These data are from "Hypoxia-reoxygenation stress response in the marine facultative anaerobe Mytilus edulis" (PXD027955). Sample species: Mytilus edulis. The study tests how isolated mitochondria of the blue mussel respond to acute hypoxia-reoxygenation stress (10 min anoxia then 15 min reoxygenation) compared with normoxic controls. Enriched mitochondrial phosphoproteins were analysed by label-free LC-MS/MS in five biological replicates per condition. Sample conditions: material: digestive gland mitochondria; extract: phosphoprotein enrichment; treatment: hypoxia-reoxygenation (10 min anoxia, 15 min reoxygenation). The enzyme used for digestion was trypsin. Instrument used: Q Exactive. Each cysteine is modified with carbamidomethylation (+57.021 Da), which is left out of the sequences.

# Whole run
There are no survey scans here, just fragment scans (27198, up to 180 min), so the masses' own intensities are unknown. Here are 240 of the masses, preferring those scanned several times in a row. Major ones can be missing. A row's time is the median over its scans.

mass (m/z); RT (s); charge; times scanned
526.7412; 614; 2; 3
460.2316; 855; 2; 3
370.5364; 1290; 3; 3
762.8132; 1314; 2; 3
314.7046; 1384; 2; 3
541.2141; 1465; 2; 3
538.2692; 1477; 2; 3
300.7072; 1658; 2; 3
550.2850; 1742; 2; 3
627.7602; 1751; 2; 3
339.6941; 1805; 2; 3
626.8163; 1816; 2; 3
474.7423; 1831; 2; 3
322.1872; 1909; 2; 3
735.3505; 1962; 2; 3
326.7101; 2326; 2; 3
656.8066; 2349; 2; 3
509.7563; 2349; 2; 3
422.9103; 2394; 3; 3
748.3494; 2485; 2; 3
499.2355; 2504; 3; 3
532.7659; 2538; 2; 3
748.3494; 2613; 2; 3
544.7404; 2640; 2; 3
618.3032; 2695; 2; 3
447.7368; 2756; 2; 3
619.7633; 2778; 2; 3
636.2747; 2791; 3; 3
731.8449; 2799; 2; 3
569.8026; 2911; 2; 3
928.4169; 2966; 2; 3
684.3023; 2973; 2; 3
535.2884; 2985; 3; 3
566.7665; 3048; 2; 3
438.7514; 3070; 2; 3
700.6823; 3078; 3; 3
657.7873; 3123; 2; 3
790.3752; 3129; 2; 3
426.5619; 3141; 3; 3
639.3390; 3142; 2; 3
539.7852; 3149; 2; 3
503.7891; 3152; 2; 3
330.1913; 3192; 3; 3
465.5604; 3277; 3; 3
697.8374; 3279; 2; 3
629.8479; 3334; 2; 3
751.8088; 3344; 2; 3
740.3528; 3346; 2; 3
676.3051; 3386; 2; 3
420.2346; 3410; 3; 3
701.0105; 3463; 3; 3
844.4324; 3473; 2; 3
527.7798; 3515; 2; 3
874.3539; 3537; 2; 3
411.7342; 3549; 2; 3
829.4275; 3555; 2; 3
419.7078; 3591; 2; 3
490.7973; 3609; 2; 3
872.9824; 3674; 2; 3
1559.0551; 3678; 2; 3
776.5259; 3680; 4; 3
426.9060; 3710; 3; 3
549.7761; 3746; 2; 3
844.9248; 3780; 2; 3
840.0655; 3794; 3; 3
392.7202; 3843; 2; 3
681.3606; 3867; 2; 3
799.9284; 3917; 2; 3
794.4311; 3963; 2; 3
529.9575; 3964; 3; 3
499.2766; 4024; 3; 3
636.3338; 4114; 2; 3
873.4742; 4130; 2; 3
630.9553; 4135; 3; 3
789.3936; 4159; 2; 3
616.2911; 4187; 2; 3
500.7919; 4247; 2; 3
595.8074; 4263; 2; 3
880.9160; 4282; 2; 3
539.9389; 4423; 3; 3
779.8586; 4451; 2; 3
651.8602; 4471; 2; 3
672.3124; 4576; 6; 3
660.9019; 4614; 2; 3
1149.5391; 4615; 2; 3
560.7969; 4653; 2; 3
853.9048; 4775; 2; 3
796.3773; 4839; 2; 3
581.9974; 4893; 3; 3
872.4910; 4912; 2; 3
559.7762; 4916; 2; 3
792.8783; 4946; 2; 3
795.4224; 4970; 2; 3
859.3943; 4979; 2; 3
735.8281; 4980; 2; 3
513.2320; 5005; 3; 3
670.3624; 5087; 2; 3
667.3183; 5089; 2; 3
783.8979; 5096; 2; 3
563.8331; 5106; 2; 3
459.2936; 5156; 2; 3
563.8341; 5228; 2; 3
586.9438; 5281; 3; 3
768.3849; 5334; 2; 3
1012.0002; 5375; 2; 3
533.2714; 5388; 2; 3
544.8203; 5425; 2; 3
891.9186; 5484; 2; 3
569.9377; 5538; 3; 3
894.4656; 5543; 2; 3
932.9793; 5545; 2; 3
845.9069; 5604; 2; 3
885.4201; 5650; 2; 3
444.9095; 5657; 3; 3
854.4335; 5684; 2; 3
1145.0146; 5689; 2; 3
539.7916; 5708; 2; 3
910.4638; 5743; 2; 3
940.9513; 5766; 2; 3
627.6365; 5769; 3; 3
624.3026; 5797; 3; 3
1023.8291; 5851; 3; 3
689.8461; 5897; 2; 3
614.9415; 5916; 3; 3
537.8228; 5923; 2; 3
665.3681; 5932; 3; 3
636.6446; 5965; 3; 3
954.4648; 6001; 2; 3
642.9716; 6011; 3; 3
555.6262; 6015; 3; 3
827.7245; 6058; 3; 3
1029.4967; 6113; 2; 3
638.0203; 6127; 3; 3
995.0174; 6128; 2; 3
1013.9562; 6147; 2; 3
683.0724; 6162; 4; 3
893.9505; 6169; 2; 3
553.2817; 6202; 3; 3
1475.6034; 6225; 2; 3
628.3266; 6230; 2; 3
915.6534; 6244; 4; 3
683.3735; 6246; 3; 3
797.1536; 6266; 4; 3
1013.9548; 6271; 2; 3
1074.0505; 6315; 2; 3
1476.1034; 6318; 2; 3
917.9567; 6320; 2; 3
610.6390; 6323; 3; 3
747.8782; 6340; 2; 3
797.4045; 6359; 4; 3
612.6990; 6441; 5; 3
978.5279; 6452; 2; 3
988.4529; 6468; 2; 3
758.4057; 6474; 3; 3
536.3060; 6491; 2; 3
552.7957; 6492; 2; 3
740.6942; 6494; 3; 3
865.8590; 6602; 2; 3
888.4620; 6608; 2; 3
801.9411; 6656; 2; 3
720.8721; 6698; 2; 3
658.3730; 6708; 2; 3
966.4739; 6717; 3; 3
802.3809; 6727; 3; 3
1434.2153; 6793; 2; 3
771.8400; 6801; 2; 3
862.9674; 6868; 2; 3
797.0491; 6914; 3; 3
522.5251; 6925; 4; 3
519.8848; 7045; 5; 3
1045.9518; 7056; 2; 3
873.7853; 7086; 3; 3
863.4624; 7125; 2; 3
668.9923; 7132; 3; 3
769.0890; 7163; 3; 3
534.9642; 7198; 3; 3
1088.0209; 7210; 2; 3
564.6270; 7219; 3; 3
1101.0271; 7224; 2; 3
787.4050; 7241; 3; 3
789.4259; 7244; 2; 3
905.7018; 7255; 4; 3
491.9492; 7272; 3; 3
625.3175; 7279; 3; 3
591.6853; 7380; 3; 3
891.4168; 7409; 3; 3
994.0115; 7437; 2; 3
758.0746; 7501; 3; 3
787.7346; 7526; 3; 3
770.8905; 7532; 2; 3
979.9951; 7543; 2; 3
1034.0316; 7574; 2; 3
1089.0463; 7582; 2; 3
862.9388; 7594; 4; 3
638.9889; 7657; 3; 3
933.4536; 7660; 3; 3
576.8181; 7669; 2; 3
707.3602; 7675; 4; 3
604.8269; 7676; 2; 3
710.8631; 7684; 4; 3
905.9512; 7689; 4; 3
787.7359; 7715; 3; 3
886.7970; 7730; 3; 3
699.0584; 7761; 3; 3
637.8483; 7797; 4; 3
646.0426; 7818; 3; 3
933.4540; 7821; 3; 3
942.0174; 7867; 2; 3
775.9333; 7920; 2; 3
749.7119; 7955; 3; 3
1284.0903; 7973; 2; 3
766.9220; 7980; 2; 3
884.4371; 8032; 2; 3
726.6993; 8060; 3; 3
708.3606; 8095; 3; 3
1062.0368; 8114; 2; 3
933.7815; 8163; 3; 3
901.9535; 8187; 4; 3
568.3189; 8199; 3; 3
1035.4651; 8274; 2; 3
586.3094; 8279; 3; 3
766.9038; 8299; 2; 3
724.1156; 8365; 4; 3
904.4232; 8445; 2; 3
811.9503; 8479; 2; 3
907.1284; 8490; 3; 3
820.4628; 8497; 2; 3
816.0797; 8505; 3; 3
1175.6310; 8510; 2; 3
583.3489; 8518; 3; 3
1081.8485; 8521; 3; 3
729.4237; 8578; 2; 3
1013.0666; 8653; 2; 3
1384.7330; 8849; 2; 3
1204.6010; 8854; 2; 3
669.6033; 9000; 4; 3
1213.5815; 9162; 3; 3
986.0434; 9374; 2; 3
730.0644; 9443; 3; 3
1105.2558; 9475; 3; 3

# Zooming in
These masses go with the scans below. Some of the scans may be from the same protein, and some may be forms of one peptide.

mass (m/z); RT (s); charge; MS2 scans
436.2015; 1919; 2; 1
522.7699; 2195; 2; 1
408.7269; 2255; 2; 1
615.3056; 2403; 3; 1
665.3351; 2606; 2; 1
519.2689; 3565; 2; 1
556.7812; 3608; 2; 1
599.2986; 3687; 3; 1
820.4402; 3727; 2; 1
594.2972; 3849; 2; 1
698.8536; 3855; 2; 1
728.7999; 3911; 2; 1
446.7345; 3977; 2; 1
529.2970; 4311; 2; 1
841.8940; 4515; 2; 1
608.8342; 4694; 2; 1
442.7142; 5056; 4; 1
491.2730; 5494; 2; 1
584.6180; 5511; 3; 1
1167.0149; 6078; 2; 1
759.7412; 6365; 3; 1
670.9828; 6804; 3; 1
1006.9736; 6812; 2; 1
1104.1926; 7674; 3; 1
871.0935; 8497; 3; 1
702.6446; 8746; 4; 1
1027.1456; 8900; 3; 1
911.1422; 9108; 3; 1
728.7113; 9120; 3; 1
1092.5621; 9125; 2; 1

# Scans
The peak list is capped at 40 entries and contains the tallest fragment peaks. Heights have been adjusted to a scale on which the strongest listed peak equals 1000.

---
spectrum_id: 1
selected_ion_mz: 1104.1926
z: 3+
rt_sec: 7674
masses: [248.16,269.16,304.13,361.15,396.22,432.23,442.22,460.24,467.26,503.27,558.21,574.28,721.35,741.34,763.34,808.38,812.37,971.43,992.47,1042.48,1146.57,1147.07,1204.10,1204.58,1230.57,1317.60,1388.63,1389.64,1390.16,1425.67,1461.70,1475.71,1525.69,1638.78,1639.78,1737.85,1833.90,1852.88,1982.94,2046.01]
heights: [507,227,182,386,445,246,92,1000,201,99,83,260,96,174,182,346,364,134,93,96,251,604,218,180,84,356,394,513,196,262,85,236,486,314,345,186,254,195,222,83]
Fragment ions: 248.16 is y2, 460.24 is y4, 574.28 is y5, 721.35 is y6, 808.38 is y7, 971.43 is y8, 1042.48 is y9, 1230.57 is y11, 1317.60 is y12, 1388.63 is y13, 1525.69 is y14, 763.34 is y14²⁺, 1638.78 is y15, 1737.85 is y16, 1852.88 is y17, 992.47 is y18²⁺, 1147.07 is y21²⁺, 1204.10 is y22²⁺, 1390.16 is y25²⁺, 361.15 is b4, 1425.67 is b27²⁺, 442.22 is y4-H2O, 396.22 is b5-CH4SO, 467.26 is b6-CH4SO, 304.13 is int VGM(ox), 1389.64 is y13 iso1, 1639.78 is y15 iso1
Best hit: GVGM(ox)VADQENPLVMN(deam)VLHASSTAYSFNPDTK via the M+1 peak [about even, 45%] / GVGM(ox)VADQENPLVMNVLHASSTAYSFNPDTK via the M+2 peak [less likely, 25%] / GVGM(ox)VADQEN(deam)PLVMNVLHASSTAYSFNPDTK via the M+1 peak [less likely, 15%]
Deamidation and a 13C precursor both add about 1 Da.
Protein: Dolichyl-diphosphooligosaccharide--protein glycosyltransferase 48 kDa subunit (MEDL_40754, A0A8S3T8M1)

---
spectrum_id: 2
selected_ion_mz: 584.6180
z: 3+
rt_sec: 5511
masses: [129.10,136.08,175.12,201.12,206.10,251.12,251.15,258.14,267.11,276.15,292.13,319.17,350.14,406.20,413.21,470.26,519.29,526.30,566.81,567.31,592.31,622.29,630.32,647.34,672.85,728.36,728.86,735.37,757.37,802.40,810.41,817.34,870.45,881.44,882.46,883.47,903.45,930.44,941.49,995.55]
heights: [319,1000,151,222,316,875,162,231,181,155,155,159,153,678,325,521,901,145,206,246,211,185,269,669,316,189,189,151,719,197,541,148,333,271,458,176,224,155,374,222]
Fragment ions: 276.15 is y2, 413.21 is y3, 526.30 is y4, 882.46 is y7, 995.55 is y8, 566.81 is y9²⁺, 672.85 is y11²⁺, 129.10 is y1-H2O, 258.14 is y2-H2O, 728.36 is y12-H2O²⁺, 251.12 is a2, 350.14 is int PDH, 470.26 is int LENI, 567.31 is y9²⁺ iso1, 728.86 is y12-H2O²⁺ iso1
Best hit: MFEPDHLENILHEK [almost certain, 99%]
Protein: MRPS22 (MEDL_51162, A0A8S3U5S4)

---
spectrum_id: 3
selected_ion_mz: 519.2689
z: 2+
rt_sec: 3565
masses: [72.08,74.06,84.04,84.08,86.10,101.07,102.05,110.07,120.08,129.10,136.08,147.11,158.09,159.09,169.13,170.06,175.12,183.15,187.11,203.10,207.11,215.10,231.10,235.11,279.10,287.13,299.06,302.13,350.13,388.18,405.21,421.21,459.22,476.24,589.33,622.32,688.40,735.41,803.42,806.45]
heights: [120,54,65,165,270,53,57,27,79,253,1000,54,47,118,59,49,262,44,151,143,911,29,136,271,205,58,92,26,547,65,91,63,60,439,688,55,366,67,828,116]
Fragment ions: 175.12 is y1, 405.21 is y3, 476.24 is y4, 589.33 is y5, 688.40 is y6, 803.42 is y7, 235.11 is b2, 350.13 is b3, 158.09 is y1-NH3, 287.13 is y2-NH3, 388.18 is y3-NH3, 459.22 is y4-NH3, 207.11 is a2, 187.11 is int DV-CO, 203.10 is int TE-CO, 215.10 is int DV, 231.10 is int TE, 279.10 is int YD, 302.13 is int ATE, 72.08 is V immonium, 74.06 is T immonium, 84.04 is E-H2O immonium, 86.10 is L/I immonium, 102.05 is E immonium, 136.08 is Y immonium
Best hit: AYDVLATER [almost certain, 99%]
Protein: DUF7789 domain-containing protein (MEDL_66218, A0A8S3VAJ5)

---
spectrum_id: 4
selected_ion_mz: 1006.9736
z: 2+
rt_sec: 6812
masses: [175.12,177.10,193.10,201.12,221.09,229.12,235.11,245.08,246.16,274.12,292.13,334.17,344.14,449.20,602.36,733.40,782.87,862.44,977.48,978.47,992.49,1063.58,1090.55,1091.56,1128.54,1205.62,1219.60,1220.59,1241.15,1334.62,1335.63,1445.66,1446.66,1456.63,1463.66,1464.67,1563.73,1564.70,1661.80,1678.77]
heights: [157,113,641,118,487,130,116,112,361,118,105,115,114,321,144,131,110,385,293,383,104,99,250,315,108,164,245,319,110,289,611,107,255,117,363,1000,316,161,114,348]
Fragment ions: 175.12 is y1, 246.16 is y2, 602.36 is y5, 733.40 is y6, 862.44 is y7, 977.48 is y8, 1090.55 is y9, 1219.60 is y10, 1334.62 is y11, 1463.66 is y12, 221.09 is b2, 334.17 is b3, 449.20 is b4, 1445.66 is y12-H2O, 193.10 is a2, 201.12 is int LD-CO, 229.12 is int LD, 245.08 is int ED, 344.14 is int DVE, 1220.59 is y10 iso1, 1335.63 is y11 iso1, 1446.66 is y12-H2O iso1, 1464.67 is y12 iso1
Best hit: GYLDVEDEIDEMKVEAR via the M+2 peak [almost certain, 99%]
Protein: SLC2A1 (MEDL_19774, A0A8S3RGE2)

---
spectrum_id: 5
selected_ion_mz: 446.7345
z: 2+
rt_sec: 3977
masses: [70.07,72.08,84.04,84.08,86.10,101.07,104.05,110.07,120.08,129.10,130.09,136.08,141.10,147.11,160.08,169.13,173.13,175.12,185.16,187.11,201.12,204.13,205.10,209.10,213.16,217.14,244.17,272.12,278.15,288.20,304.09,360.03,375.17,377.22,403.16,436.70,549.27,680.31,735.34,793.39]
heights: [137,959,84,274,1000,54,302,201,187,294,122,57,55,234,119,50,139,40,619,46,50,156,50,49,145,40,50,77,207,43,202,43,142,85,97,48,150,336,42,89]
Fragment ions: 147.11 is y1, 278.15 is y2, 377.22 is y3, 549.27 is y5, 680.31 is y6, 793.39 is y7, 213.16 is b2, 129.10 is y1-H2O, 130.09 is y1-NH3, 185.16 is a2, 272.12 is int GDV, 304.09 is int MGD, 403.16 is int MGDV, 72.08 is V immonium, 84.08 is K-NH3 immonium, 86.10 is L/I immonium, 104.05 is M immonium
Best hit: VLMGDVMK [almost certain, 99%]
Protein: ATPeV1D (MEDL_53094, A0A8S3UEZ0)

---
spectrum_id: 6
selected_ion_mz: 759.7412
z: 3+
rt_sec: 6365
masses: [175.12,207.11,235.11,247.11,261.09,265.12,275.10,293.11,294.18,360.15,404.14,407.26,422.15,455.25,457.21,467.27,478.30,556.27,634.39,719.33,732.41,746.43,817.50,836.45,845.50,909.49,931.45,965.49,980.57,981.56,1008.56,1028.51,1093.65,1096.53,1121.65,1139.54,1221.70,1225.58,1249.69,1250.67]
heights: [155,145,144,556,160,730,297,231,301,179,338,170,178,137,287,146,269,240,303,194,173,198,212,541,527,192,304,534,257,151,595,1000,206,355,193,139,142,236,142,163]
Fragment ions: 931.45 is y7, 1028.51 is y8, 467.27 is b4, 732.41 is b7, 845.50 is b8, 1008.56 is b9, 1121.65 is b10, 1249.69 is b11, 1139.54 is y9-NH3, 817.50 is a8, 980.57 is a9, 1093.65 is a10, 1221.70 is a11, 360.15 is int PFD, 457.21 is int PPFD, 556.27 is int PPFDV
Best hit: VPNRPPAIYIQPPFDVYYK [highly likely, 90%]
Protein: NRCAM (MEDL_67310, A0A8S3VFB3)

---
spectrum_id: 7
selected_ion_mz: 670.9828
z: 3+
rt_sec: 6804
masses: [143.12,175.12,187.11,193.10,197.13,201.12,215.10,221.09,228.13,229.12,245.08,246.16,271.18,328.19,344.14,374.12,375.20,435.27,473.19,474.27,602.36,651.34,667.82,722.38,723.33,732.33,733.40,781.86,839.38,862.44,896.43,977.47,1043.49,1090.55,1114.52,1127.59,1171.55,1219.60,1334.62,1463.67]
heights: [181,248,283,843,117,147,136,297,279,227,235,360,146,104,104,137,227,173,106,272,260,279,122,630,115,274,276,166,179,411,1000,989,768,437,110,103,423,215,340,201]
Fragment ions: 175.12 is y1, 246.16 is y2, 375.20 is y3, 474.27 is y4, 602.36 is y5, 733.40 is y6, 862.44 is y7, 977.47 is y8, 1090.55 is y9, 1219.60 is y10, 1334.62 is y11, 667.82 is y11²⁺, 1463.67 is y12, 732.33 is y12²⁺, 781.86 is y13²⁺, 839.38 is y14²⁺, 221.09 is b2, 723.33 is y12-H2O²⁺, 193.10 is a2, 187.11 is int DV-CO, 201.12 is int LD-CO, 215.10 is int DV, 229.12 is int LD, 245.08 is int ED, 328.19 is int LDV, 344.14 is int DVE, 374.12 is int EDE, 473.19 is int VEDE
Best hit: GYLDVEDEIDEMKVEAR [almost certain, 99%]
Protein: SLC2A1 (MEDL_19774, A0A8S3RGE2)

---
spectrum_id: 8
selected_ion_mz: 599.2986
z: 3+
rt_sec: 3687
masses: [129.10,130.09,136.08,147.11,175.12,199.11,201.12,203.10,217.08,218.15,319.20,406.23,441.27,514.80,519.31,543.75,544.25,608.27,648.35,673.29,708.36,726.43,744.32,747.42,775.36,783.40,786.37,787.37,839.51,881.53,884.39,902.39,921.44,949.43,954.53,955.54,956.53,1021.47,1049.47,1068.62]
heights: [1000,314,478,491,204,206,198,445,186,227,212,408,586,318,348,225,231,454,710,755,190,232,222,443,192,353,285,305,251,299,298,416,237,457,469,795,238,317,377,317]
Fragment ions: 147.11 is y1, 218.15 is y2, 319.20 is y3, 406.23 is y4, 519.31 is y5, 648.35 is y6, 747.42 is y7, 783.40 is y15²⁺, 744.32 is b7, 902.39 is b9, 1049.47 is b10, 129.10 is y1-H2O, 130.09 is y1-NH3, 201.12 is y2-NH3, 884.39 is b9-H2O, 203.10 is a2, 1021.47 is a10
Best hit: TENGRGEASFVELSTAK [almost certain, 99%]
Protein: NRCAM (MEDL_67310, A0A8S3VFB3)
Apparently also in the isolation window: TREGNDLYHEMITSK (3+), giving 673.29 is b6, 708.36 is y6, 786.37 is b7, 949.43 is b8

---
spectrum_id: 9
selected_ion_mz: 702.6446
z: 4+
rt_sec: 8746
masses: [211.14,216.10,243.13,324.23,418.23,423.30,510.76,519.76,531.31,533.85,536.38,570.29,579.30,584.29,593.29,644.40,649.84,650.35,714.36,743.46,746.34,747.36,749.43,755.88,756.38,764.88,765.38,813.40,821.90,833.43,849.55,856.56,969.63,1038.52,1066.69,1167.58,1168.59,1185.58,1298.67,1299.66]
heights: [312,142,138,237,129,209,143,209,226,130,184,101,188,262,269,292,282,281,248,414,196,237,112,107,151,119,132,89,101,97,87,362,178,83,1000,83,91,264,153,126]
Fragment ions: 418.23 is y4, 531.31 is y5, 644.40 is y6, 743.46 is y7, 856.56 is y8, 969.63 is y9, 1066.69 is y10, 533.85 is y10²⁺, 749.43 is b7, 1038.52 is b10, 519.76 is b10²⁺, 1185.58 is b11, 593.29 is b11²⁺, 1298.67 is b12, 649.84 is b12²⁺, 714.36 is b13²⁺, 764.88 is b14²⁺, 821.90 is b15²⁺, 510.76 is b10-H2O²⁺, 1167.58 is b11-H2O, 584.29 is b11-H2O²⁺, 755.88 is b14-H2O²⁺, 756.38 is b14-NH3²⁺, 211.14 is int PL, 216.10 is int TN, 243.13 is int LE, 324.23 is int PLL, 423.30 is int VPLL, 536.38 is int PLLVL, 765.38 is b14²⁺ iso1
Best hit: KAVVDHVSDSFLETNVPLLVLIEAAK [almost certain, 99%]
Protein: CTNNA (MEDL_25726, A0A8S3RZT4)

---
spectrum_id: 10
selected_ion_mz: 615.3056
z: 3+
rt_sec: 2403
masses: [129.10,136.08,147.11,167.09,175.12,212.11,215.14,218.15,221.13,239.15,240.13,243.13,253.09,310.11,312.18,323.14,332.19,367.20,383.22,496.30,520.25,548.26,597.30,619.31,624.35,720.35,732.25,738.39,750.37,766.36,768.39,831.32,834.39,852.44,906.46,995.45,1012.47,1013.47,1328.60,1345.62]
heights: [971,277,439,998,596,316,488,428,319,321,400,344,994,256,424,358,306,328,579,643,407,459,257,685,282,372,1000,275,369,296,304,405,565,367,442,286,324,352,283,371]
Fragment ions: 147.11 is y1, 218.15 is y2, 167.09 is y3²⁺, 548.26 is y5, 619.31 is y6, 720.35 is y7, 834.39 is y8, 1345.62 is y13, 243.13 is b2, 768.39 is b7, 129.10 is y1-H2O, 1328.60 is y13-NH3, 750.37 is b7-H2O, 215.14 is a2
Best hit: IEQKPGDLENTANTDAK [almost certain, 99%]
Protein: NRCAM (MEDL_67310, A0A8S3VFB3)

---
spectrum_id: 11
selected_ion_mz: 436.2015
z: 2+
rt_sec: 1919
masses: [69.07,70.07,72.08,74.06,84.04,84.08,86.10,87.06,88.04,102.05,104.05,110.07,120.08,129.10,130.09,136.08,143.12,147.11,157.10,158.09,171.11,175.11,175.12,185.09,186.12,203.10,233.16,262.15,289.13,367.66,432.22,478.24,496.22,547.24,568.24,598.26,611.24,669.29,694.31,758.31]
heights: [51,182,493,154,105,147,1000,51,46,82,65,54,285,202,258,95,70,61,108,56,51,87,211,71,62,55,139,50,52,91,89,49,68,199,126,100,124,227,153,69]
Fragment ions: 175.12 is y1, 262.15 is y2, 496.22 is y4, 611.24 is y5, 758.31 is y6, 158.09 is y1-NH3, 432.22 is y4-CH4SO, 547.24 is y5-CH4SO, 694.31 is y6-CH4SO, 233.16 is a2, 86.10 is L/I immonium, 88.04 is D immonium, 104.05 is M immonium, 120.08 is F immonium
Best hit: IFDSM(ox)SR [highly likely, 90%]
Protein: isocitrate dehydrogenase (NAD(+)) (MEDL_51462, A0A8S3TZL8)

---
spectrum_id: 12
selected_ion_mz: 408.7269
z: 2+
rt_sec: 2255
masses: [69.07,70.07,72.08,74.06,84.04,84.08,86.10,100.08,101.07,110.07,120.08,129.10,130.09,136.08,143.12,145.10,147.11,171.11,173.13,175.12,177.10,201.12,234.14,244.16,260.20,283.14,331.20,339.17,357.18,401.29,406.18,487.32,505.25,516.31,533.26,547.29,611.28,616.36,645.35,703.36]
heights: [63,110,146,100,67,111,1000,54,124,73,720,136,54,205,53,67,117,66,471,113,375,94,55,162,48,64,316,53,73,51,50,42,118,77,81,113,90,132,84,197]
Fragment ions: 147.11 is y1, 234.14 is y2, 331.20 is y3, 533.26 is y5, 703.36 is y7, 171.11 is b2, 129.10 is y1-H2O, 130.09 is y1-NH3, 143.12 is a2, 70.07 is P immonium, 84.08 is K-NH3 immonium, 86.10 is L/I immonium
Best hit: IGISDPSK [almost certain, 99%]
Protein: NRCAM (MEDL_67310, A0A8S3VFB3)

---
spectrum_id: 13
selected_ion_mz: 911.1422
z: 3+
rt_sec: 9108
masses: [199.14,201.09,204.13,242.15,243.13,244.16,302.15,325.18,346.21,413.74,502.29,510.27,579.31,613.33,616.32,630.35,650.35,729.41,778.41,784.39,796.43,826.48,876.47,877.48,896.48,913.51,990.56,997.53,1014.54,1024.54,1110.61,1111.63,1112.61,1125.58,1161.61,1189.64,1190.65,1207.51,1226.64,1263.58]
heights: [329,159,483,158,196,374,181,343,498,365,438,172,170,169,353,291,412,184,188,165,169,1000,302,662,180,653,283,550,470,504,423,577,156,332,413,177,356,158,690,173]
Fragment ions: 204.13 is y2, 630.35 is y6, 826.48 is y8, 413.74 is y8²⁺, 913.51 is y9, 1014.54 is y10, 1161.61 is y11, 199.14 is b2, 346.21 is b3, 502.29 is b5, 613.33 is y6-NH3, 896.48 is y9-NH3, 997.53 is y10-NH3, 242.15 is int AIG, 243.13 is int LE, 325.18 is int PVQ, 510.27 is int PVQNA
Best hit: VVFVGSLEFFSDELFTSPVQNAIGK via the M+1 peak [highly likely, 90%]
Protein: Dolichyl-diphosphooligosaccharide--protein glycosyltransferase 48 kDa subunit (MEDL_40754, A0A8S3T8M1)

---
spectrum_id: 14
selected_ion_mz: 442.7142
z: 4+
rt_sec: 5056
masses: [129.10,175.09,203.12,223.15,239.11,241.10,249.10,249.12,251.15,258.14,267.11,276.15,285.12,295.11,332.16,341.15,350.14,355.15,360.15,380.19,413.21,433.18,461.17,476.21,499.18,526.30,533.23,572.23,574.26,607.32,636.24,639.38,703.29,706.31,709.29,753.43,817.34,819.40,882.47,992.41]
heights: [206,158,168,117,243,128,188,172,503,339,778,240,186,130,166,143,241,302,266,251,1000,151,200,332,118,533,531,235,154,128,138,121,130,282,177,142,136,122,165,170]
Relative to scan 2, this peptide measures about 16.00 Da heavier. Shared peaks include scan 2's y2, y3, y4 and y7.
Fragment ions: 276.15 is y2, 413.21 is y3, 526.30 is y4, 639.38 is y5, 753.43 is y6, 882.47 is y7, 295.11 is b2, 129.10 is y1-H2O, 258.14 is y2-H2O, 360.15 is b3-CH4SO, 572.23 is b5-CH4SO, 709.29 is b6-CH4SO, 350.14 is int PDH, 380.19 is int HLE, 706.31 is int PDHLEN
Best hit: M(ox)FEPDHLENILHEK [almost certain, 99%]
Protein: MRPS22 (MEDL_51162, A0A8S3U5S4)

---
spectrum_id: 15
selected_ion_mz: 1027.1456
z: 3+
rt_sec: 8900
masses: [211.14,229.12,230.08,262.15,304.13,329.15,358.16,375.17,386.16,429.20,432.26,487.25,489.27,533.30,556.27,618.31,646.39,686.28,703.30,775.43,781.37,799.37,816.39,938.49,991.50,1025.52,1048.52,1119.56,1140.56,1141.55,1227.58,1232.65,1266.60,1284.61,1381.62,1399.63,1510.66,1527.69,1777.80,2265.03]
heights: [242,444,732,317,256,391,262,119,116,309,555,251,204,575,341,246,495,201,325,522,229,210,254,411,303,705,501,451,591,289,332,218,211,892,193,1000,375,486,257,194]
Fragment ions: 262.15 is y2, 432.26 is y4, 533.30 is y5, 646.39 is y6, 775.43 is y7, 938.49 is y8, 1025.52 is y9, 1140.56 is y10, 1227.58 is y11, 1284.61 is y12, 1399.63 is y13, 1527.69 is y14, 1777.80 is y16, 230.08 is b2, 329.15 is b3, 556.27 is b6, 703.30 is b7, 816.39 is b8, 1266.60 is y12-H2O, 1381.62 is y13-H2O, 1510.66 is y14-NH3, 686.28 is b7-NH3, 799.37 is b8-NH3, 211.14 is int LP, 304.13 is int GVM(ox), 375.17 is int AGVM(ox), 487.25 is int PIFE
Best hit: DNVAGVM(ox)LPIFESYQDGSDSYELTGLSR [almost certain, 99%]
Protein: ATPeV1D (MEDL_53094, A0A8S3UEZ0)

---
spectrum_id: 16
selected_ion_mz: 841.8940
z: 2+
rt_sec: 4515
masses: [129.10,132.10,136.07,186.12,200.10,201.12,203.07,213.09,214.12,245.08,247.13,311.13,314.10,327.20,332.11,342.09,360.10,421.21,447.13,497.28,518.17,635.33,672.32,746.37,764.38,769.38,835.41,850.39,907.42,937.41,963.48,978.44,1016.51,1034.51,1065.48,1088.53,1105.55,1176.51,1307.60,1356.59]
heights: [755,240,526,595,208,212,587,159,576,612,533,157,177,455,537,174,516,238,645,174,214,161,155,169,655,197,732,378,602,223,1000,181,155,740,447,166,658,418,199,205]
Fragment ions: 132.10 is y1, 247.13 is y2, 421.21 is b3, 635.33 is b5, 764.38 is b6, 835.41 is b7, 963.48 is b8, 1034.51 is b9, 1105.55 is b10, 1307.60 is b12, 746.37 is b6-H2O, 1016.51 is b9-H2O, 1088.53 is b10-NH3, 314.10 is int SDE-H2O, 332.11 is int SDE, 342.09 is int DED-H2O, 360.10 is int DED, 447.13 is int SDED, 136.07 is Y immonium
Best hit: KYELTEAQAASDEDL [almost certain, 99%]
Protein: Peptidyl-prolyl cis-trans isomerase (MEDL_31122, A0A8S3SH88)

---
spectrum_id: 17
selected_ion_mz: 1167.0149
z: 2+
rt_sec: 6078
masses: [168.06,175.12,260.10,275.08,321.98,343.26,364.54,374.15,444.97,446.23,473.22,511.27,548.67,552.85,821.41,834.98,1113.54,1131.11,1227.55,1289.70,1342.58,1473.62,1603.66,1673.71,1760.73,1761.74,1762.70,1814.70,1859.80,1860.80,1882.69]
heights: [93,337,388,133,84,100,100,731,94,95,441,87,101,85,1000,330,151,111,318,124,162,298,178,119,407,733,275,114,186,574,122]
Fragment ions: 175.12 is y1, 821.41 is y7, 1227.55 is y10, 1342.58 is y11, 1473.62 is y12, 1673.71 is y14, 1760.73 is y15, 1859.80 is y16, 260.10 is b2, 374.15 is b3, 473.22 is b4, 1761.74 is b16-NH3, 275.08 is int CN, 1860.80 is y16 iso1
Best hit: VCNVVSAEMDNYEPGLYTDR via the M+1 peak [almost certain, 99%]
Protein: CTNNA (MEDL_25726, A0A8S3RZT4)

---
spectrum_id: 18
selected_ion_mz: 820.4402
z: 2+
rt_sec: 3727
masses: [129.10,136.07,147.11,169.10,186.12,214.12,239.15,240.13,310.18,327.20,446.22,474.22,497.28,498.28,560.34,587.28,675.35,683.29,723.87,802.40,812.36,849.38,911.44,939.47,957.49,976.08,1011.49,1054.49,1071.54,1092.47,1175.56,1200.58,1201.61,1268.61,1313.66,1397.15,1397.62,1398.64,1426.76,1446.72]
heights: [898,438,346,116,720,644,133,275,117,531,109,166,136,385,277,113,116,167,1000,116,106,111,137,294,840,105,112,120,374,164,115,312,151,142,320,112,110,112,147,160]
Fragment ions: 147.11 is y1, 560.34 is y5, 957.49 is y9, 1071.54 is y10, 1200.58 is y11, 1313.66 is y12, 214.12 is b2, 327.20 is b3, 129.10 is y1-H2O, 310.18 is b3-NH3, 186.12 is a2
Best hit: NVILENPGQDLGDKK [highly likely, 90%]
Protein: Uncharacterized protein (MEDL_13672, A0A8S3QXC1)

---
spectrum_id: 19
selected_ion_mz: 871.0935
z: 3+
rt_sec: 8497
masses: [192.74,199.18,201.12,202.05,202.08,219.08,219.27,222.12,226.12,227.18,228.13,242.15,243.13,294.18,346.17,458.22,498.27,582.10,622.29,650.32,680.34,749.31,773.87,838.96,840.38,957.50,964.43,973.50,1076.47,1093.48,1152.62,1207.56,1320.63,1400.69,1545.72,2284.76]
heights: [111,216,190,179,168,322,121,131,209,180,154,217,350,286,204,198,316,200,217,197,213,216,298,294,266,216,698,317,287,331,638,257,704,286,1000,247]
Fragment ions: 964.43 is y8, 1093.48 is y9, 1320.63 is y11, 1545.72 is y13, 840.38 is b7, 458.22 is y3-NH3, 1076.47 is y9-NH3, 622.29 is b5-NH3
Best hit: QSFYLSNILPQNLENNGGFWNR [about even, 60%]
Protein: EXOG (MEDL_36717, A0A8S3SSQ1), if the peptide is right

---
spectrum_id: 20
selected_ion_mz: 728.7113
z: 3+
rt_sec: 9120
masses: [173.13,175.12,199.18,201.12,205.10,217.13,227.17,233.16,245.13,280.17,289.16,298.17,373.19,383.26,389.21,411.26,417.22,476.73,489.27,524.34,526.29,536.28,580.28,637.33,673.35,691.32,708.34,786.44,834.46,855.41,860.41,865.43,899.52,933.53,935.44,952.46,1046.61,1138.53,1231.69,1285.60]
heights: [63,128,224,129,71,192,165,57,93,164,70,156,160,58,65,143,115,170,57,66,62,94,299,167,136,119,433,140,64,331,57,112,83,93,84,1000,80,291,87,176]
Fragment ions: 175.12 is y1, 289.16 is y2, 417.22 is y3, 580.28 is y4, 708.34 is y5, 855.41 is y6, 952.46 is y7, 476.73 is y7²⁺, 1138.53 is y9, 1285.60 is y10, 227.17 is b2, 489.27 is b4, 673.35 is b6, 786.44 is b7, 899.52 is b8, 691.32 is y5-NH3, 935.44 is y7-NH3, 199.18 is a2, 173.13 is int SL-CO, 201.12 is int SL, 205.10 is int FG, 217.13 is int PF-CO, 245.13 is int PF, 280.17 is int PSL-H2O, 298.17 is int PSL, 373.19 is int PFQ, 411.26 is int PSLL
Best hit: LLFDPSLLFGEPFQYQNR [almost certain, 99%]
Protein: prostaglandin-endoperoxide synthase (MEDL_6265, A0A8S3Q8R8)

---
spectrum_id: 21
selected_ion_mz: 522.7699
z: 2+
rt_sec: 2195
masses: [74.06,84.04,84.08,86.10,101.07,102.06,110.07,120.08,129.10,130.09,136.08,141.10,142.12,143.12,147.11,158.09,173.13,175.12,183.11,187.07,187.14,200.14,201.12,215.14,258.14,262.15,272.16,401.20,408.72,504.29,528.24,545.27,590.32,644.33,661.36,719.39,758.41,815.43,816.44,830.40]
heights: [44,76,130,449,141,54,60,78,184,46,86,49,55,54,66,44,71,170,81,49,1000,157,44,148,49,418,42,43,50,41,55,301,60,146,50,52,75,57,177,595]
Fragment ions: 175.12 is y1, 262.15 is y2, 545.27 is y5, 644.33 is y6, 830.40 is y8, 215.14 is b2, 272.16 is b3, 401.20 is b4, 158.09 is y1-NH3, 528.24 is y5-NH3, 74.06 is a1, 187.14 is a2, 187.07 is int GE, 84.04 is E-H2O immonium, 86.10 is L/I immonium, 102.06 is E immonium
Best hit: TIGEVPADSR [almost certain, 99%]
Protein: Peptidyl-prolyl cis-trans isomerase (MEDL_31122, A0A8S3SH88)

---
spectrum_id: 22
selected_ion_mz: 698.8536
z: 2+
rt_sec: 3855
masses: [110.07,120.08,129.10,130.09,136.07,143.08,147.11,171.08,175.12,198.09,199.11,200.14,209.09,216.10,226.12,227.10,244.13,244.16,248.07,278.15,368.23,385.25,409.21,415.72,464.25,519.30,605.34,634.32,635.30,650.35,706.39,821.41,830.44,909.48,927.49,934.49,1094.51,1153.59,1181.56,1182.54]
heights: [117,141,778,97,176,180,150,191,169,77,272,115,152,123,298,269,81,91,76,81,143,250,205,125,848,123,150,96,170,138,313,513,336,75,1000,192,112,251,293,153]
Fragment ions: 147.11 is y1, 278.15 is y2, 519.30 is y4, 634.32 is y5, 830.44 is y7, 415.72 is y7²⁺, 927.49 is y8, 464.25 is y8²⁺, 1153.59 is y10, 244.13 is b2, 129.10 is y1-H2O, 130.09 is y1-NH3, 909.48 is y8-H2O, 226.12 is b2-H2O, 227.10 is b2-NH3, 409.21 is int PPVD, 635.30 is int PEPPVD, 650.35 is int PPVDLQ
Best hit: DKPEPPVDLQMK [highly likely, 90%]
Protein: NRCAM (MEDL_67310, A0A8S3VFB3)

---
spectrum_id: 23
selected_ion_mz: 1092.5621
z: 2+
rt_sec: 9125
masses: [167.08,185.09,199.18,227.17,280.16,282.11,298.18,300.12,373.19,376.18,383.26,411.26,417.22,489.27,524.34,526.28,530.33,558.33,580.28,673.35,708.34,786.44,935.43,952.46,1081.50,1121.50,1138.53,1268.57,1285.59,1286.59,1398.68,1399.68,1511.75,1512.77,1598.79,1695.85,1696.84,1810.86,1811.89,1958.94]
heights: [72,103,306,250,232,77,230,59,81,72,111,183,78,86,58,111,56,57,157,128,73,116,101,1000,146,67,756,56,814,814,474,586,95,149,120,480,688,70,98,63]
Same neutral mass as scan 20, at another charge and at about the same time. Recurring here: scan 20's b6, b7, y3, y4, y5, y7, y9 and y10.
Fragment ions: 417.22 is y3, 580.28 is y4, 708.34 is y5, 952.46 is y7, 1081.50 is y8, 1138.53 is y9, 1285.59 is y10, 1398.68 is y11, 1511.75 is y12, 1598.79 is y13, 1695.85 is y14, 1810.86 is y15, 227.17 is b2, 489.27 is b4, 673.35 is b6, 786.44 is b7, 935.43 is y7-NH3, 1121.50 is y9-NH3, 1268.57 is y10-NH3, 199.18 is a2, 167.08 is int PS-H2O, 185.09 is int PS, 280.16 is int PSL-H2O, 282.11 is int DPS-H2O, 298.18 is int PSL, 300.12 is int DPS, 373.19 is int PFQ, 376.18 is int LFD, 411.26 is int PSLL, 558.33 is int PSLLF, 1286.59 is y10 iso1, 1399.68 is y11 iso1, 1512.77 is y12 iso1, 1696.84 is y14 iso1
Best hit: LLFDPSLLFGEPFQYQNR [almost certain, 99%]
Protein: prostaglandin-endoperoxide synthase (MEDL_6265, A0A8S3Q8R8)

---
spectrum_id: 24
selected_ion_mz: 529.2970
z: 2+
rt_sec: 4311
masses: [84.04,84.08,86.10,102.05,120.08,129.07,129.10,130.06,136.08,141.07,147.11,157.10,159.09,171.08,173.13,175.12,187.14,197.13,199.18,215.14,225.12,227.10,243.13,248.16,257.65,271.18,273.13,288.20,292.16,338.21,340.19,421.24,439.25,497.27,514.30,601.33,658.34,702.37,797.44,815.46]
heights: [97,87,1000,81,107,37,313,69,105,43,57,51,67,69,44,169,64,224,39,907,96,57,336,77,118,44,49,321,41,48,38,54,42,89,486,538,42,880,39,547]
Fragment ions: 175.12 is y1, 288.20 is y2, 514.30 is y4, 257.65 is y4²⁺, 601.33 is y5, 702.37 is y6, 815.46 is y7, 243.13 is b2, 271.18 is y2-NH3, 497.27 is y4-NH3, 292.16 is y5-H2O²⁺, 797.44 is y7-H2O, 225.12 is b2-H2O, 338.21 is b3-H2O, 439.25 is b4-H2O, 102.05 is a1, 215.14 is a2, 227.10 is int PE, 340.19 is int PEL, 84.04 is E-H2O immonium, 86.10 is L/I immonium
Best hit: ELLTSPELR [almost certain, 99%]
Protein: SLC2A1 (MEDL_19774, A0A8S3RGE2)

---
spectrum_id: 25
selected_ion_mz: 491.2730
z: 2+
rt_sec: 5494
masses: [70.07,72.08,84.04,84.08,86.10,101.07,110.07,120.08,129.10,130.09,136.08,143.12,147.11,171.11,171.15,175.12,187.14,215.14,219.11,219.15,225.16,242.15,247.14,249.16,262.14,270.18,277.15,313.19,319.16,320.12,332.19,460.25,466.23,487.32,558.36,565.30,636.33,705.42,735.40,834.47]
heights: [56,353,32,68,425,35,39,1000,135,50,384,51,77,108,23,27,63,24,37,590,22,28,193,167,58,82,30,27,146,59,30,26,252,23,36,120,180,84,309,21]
Fragment ions: 147.11 is y1, 262.14 is y2, 319.16 is y3, 466.23 is y4, 565.30 is y5, 636.33 is y6, 735.40 is y7, 834.47 is y8, 247.14 is b2, 129.10 is y1-H2O, 130.09 is y1-NH3, 219.15 is a2, 143.12 is int VA-CO, 171.11 is int VA, 270.18 is int VVA, 320.12 is int FGD, 72.08 is V immonium, 84.08 is K-NH3 immonium, 120.08 is F immonium
Best hit: FVVAVFGDK [almost certain, 99%]
Protein: Peptidyl-prolyl cis-trans isomerase (MEDL_31122, A0A8S3SH88)

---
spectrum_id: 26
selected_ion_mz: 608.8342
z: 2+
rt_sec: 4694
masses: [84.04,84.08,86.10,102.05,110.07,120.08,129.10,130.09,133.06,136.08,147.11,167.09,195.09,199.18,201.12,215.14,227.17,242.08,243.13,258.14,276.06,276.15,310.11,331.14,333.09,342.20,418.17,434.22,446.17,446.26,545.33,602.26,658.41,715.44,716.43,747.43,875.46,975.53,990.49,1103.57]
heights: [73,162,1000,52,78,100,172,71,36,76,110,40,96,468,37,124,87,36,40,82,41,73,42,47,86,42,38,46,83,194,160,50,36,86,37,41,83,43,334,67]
Fragment ions: 147.11 is y1, 276.15 is y2, 446.26 is y4, 545.33 is y5, 658.41 is y6, 875.46 is y8, 990.49 is y9, 1103.57 is y10, 227.17 is b2, 342.20 is b3, 129.10 is y1-H2O, 130.09 is y1-NH3, 258.14 is y2-H2O, 199.18 is a2, 215.14 is int IE-CO, 243.13 is int IE, 276.06 is int DC, 331.14 is int CGI, 333.09 is int DCG, 446.17 is int IDCG, 84.04 is E-H2O immonium, 84.08 is K-NH3 immonium, 86.10 is L/I immonium, 102.05 is E immonium
Best hit: IIDCGIVGIEK [almost certain, 99%]
Protein: Peptidyl-prolyl cis-trans isomerase (MEDL_31122, A0A8S3SH88)

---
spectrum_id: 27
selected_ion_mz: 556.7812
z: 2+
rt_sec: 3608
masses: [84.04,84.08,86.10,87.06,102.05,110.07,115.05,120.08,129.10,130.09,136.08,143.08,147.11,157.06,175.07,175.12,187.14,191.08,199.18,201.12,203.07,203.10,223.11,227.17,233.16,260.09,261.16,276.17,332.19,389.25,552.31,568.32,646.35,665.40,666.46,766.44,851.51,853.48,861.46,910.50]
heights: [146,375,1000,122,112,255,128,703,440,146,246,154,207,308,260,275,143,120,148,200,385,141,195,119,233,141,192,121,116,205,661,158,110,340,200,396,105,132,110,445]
Fragment ions: 175.12 is y1, 276.17 is y2, 389.25 is y3, 552.31 is y4, 665.40 is y5, 766.44 is y6, 853.48 is y7, 910.50 is y8, 203.07 is b2, 260.09 is b3, 175.07 is a2, 86.10 is L/I immonium, 136.08 is Y immonium
Best hit: SDGSTLYLTR [almost certain, 99%]
Protein: Probable arginine--tRNA ligase, mitochondrial (MEDL_28248, A0A8S3S861)

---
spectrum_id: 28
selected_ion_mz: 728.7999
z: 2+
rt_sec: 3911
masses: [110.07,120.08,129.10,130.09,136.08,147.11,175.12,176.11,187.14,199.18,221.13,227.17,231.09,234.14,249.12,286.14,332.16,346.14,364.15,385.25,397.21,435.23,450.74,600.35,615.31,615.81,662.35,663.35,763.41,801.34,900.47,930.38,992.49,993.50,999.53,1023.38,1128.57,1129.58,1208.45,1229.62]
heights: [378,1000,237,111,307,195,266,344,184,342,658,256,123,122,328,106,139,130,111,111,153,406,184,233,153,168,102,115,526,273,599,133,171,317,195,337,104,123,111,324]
Fragment ions: 147.11 is y1, 234.14 is y2, 397.21 is y3, 801.34 is y7, 930.38 is y8, 249.12 is b2, 364.15 is b3, 129.10 is y1-H2O, 130.09 is y1-NH3, 346.14 is b3-H2O, 221.13 is a2, 120.08 is F immonium, 136.08 is Y immonium
Best hit: FTDYEGESMYSK [almost certain, 99%]
Protein: Probable arginine--tRNA ligase, mitochondrial (MEDL_28248, A0A8S3S861)

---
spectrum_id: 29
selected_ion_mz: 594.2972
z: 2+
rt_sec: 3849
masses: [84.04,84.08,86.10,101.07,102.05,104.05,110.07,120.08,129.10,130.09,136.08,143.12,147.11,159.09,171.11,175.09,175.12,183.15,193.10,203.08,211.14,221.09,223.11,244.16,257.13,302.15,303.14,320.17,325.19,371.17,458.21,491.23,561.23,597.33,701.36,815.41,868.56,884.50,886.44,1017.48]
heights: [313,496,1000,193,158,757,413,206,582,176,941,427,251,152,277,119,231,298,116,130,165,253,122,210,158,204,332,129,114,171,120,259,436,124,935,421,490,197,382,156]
Fragment ions: 147.11 is y1, 244.16 is y2, 491.23 is y4, 701.36 is y6, 815.41 is y7, 886.44 is y8, 1017.48 is y9, 171.11 is b2, 302.15 is b3, 129.10 is y1-H2O, 130.09 is y1-NH3, 143.12 is a2, 175.09 is int MA-CO, 183.15 is int PI-CO, 203.08 is int MA, 211.14 is int PI, 325.19 is int NPI, 371.17 is int PIC, 458.21 is int PICS, 84.08 is K-NH3 immonium, 86.10 is L/I immonium, 104.05 is M immonium
Best hit: GLMANPICSPK [almost certain, 99%]
Protein: prostaglandin-endoperoxide synthase (MEDL_6265, A0A8S3Q8R8)

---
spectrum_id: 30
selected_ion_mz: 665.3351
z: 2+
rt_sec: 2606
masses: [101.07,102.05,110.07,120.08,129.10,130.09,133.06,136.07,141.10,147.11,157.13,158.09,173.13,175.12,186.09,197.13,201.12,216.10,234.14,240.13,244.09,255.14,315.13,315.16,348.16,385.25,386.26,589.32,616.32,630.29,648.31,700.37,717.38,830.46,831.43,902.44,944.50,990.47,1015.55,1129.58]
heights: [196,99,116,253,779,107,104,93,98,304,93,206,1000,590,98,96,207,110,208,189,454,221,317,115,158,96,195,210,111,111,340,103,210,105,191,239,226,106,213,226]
Fragment ions: 147.11 is y1, 616.32 is y6, 831.43 is y8, 902.44 is y9, 1015.55 is y10, 244.09 is b2, 315.13 is b3, 129.10 is y1-H2O, 130.09 is y1-NH3, 216.10 is a2, 101.07 is Q immonium
Best hit: DQALASQTGPDVK [almost certain, 99%]
Protein: 4'-phosphopantetheine phosphatase (MEDL_62956, A0A8S3V1U2)

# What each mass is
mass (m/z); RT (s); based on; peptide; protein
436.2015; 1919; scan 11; IFDSM(ox)SR; isocitrate dehydrogenase (NAD(+)) (A0A8S3TZL8)
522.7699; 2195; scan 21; TIGEVPADSR; Peptidyl-prolyl cis-trans isomerase (A0A8S3SH88)
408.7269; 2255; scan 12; IGISDPSK; NRCAM (A0A8S3VFB3)
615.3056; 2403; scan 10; IEQKPGDLENTANTDAK; NRCAM (A0A8S3VFB3)
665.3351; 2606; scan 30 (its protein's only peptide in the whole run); DQALASQTGPDVK; 4'-phosphopantetheine phosphatase (A0A8S3V1U2) (rests on one peptide)
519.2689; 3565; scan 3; AYDVLATER; DUF7789 domain-containing protein (A0A8S3VAJ5)
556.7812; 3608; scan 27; SDGSTLYLTR; Probable arginine--tRNA ligase, mitochondrial (A0A8S3S861)
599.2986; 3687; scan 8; TENGRGEASFVELSTAK; NRCAM (A0A8S3VFB3)
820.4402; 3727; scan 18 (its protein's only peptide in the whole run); NVILENPGQDLGDKK; Uncharacterized protein (A0A8S3QXC1) (rests on one peptide)
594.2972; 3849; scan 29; GLMANPICSPK; prostaglandin-endoperoxide synthase (A0A8S3Q8R8)
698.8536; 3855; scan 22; DKPEPPVDLQMK; NRCAM (A0A8S3VFB3)
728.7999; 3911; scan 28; FTDYEGESMYSK; Probable arginine--tRNA ligase, mitochondrial (A0A8S3S861)
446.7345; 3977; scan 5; VLMGDVMK; ATPeV1D (A0A8S3UEZ0)
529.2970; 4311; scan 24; ELLTSPELR; SLC2A1 (A0A8S3RGE2)
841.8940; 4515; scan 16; KYELTEAQAASDEDL; Peptidyl-prolyl cis-trans isomerase (A0A8S3SH88)
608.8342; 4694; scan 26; IIDCGIVGIEK; Peptidyl-prolyl cis-trans isomerase (A0A8S3SH88)
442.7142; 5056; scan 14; M(ox)FEPDHLENILHEK; MRPS22 (A0A8S3U5S4)
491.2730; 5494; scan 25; FVVAVFGDK; Peptidyl-prolyl cis-trans isomerase (A0A8S3SH88)
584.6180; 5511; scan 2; MFEPDHLENILHEK; MRPS22 (A0A8S3U5S4)
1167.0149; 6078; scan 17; VCNVVSAEMDNYEPGLYTDR via the M+1 peak; CTNNA (A0A8S3RZT4)
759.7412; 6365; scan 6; VPNRPPAIYIQPPFDVYYK; NRCAM (A0A8S3VFB3)
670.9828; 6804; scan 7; GYLDVEDEIDEMKVEAR; SLC2A1 (A0A8S3RGE2)
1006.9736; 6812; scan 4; GYLDVEDEIDEMKVEAR via the M+2 peak; SLC2A1 (A0A8S3RGE2)
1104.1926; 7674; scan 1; GVGM(ox)VADQENPLVMN(deam)VLHASSTAYSFNPDTK via the M+1 peak (uncertain); Dolichyl-diphosphooligosaccharide--protein glycosyltransferase 48 kDa subunit (A0A8S3T8M1)
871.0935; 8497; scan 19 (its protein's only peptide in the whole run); QSFYLSNILPQNLENNGGFWNR (uncertain); EXOG (A0A8S3SSQ1), if the peptide is right (rests on one peptide)
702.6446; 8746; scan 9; KAVVDHVSDSFLETNVPLLVLIEAAK; CTNNA (A0A8S3RZT4)
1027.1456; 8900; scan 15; DNVAGVM(ox)LPIFESYQDGSDSYELTGLSR; ATPeV1D (A0A8S3UEZ0)
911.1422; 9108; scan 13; VVFVGSLEFFSDELFTSPVQNAIGK via the M+1 peak; Dolichyl-diphosphooligosaccharide--protein glycosyltransferase 48 kDa subunit (A0A8S3T8M1)
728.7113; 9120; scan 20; LLFDPSLLFGEPFQYQNR; prostaglandin-endoperoxide synthase (A0A8S3Q8R8)
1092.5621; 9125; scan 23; LLFDPSLLFGEPFQYQNR; prostaglandin-endoperoxide synthase (A0A8S3Q8R8)

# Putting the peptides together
- Scans 1 and 13: 2 peptides of Dolichyl-diphosphooligosaccharide--protein glycosyltransferase 48 kDa subunit (MEDL_40754, A0A8S3T8M1). These scans cover residues 179-209 and 235-259 of its 437 residues.
- Scans 4, 7 and 24: 2 peptides of SLC2A1 (MEDL_19774, A0A8S3RGE2). These scans cover residues 316-332 and 344-352 of its 582 residues.
- Scans 5 and 15: 2 peptides of ATPeV1D (MEDL_53094, A0A8S3UEZ0). These scans cover residues 56-63 and 99-126 of its 251 residues.
- Scans 6, 8, 10, 12 and 22: 5 peptides of NRCAM (MEDL_67310, A0A8S3VFB3). These scans cover residues 866-884, 1343-1359, 1435-1446, 1516-1523 and 1853-1869 of its 2237 residues.
- Scans 9 and 17: 2 peptides of CTNNA (MEDL_25726, A0A8S3RZT4). These scans cover residues 295-320 and 463-482 of its 817 residues.
- Scans 16, 21, 25 and 26: 4 peptides of Peptidyl-prolyl cis-trans isomerase (MEDL_31122, A0A8S3SH88). These scans cover residues 69-77, 195-204 and 214-239 of its 239 residues.
- Scans 20, 23 and 29: 2 peptides of prostaglandin-endoperoxide synthase (MEDL_6265, A0A8S3Q8R8). These scans cover residues 345-362 and 518-528 of its 585 residues.
- Scans 27 and 28: 2 peptides of Probable arginine--tRNA ligase, mitochondrial (MEDL_28248, A0A8S3S861). These scans cover residues 283-294 and 336-345 of its 602 residues.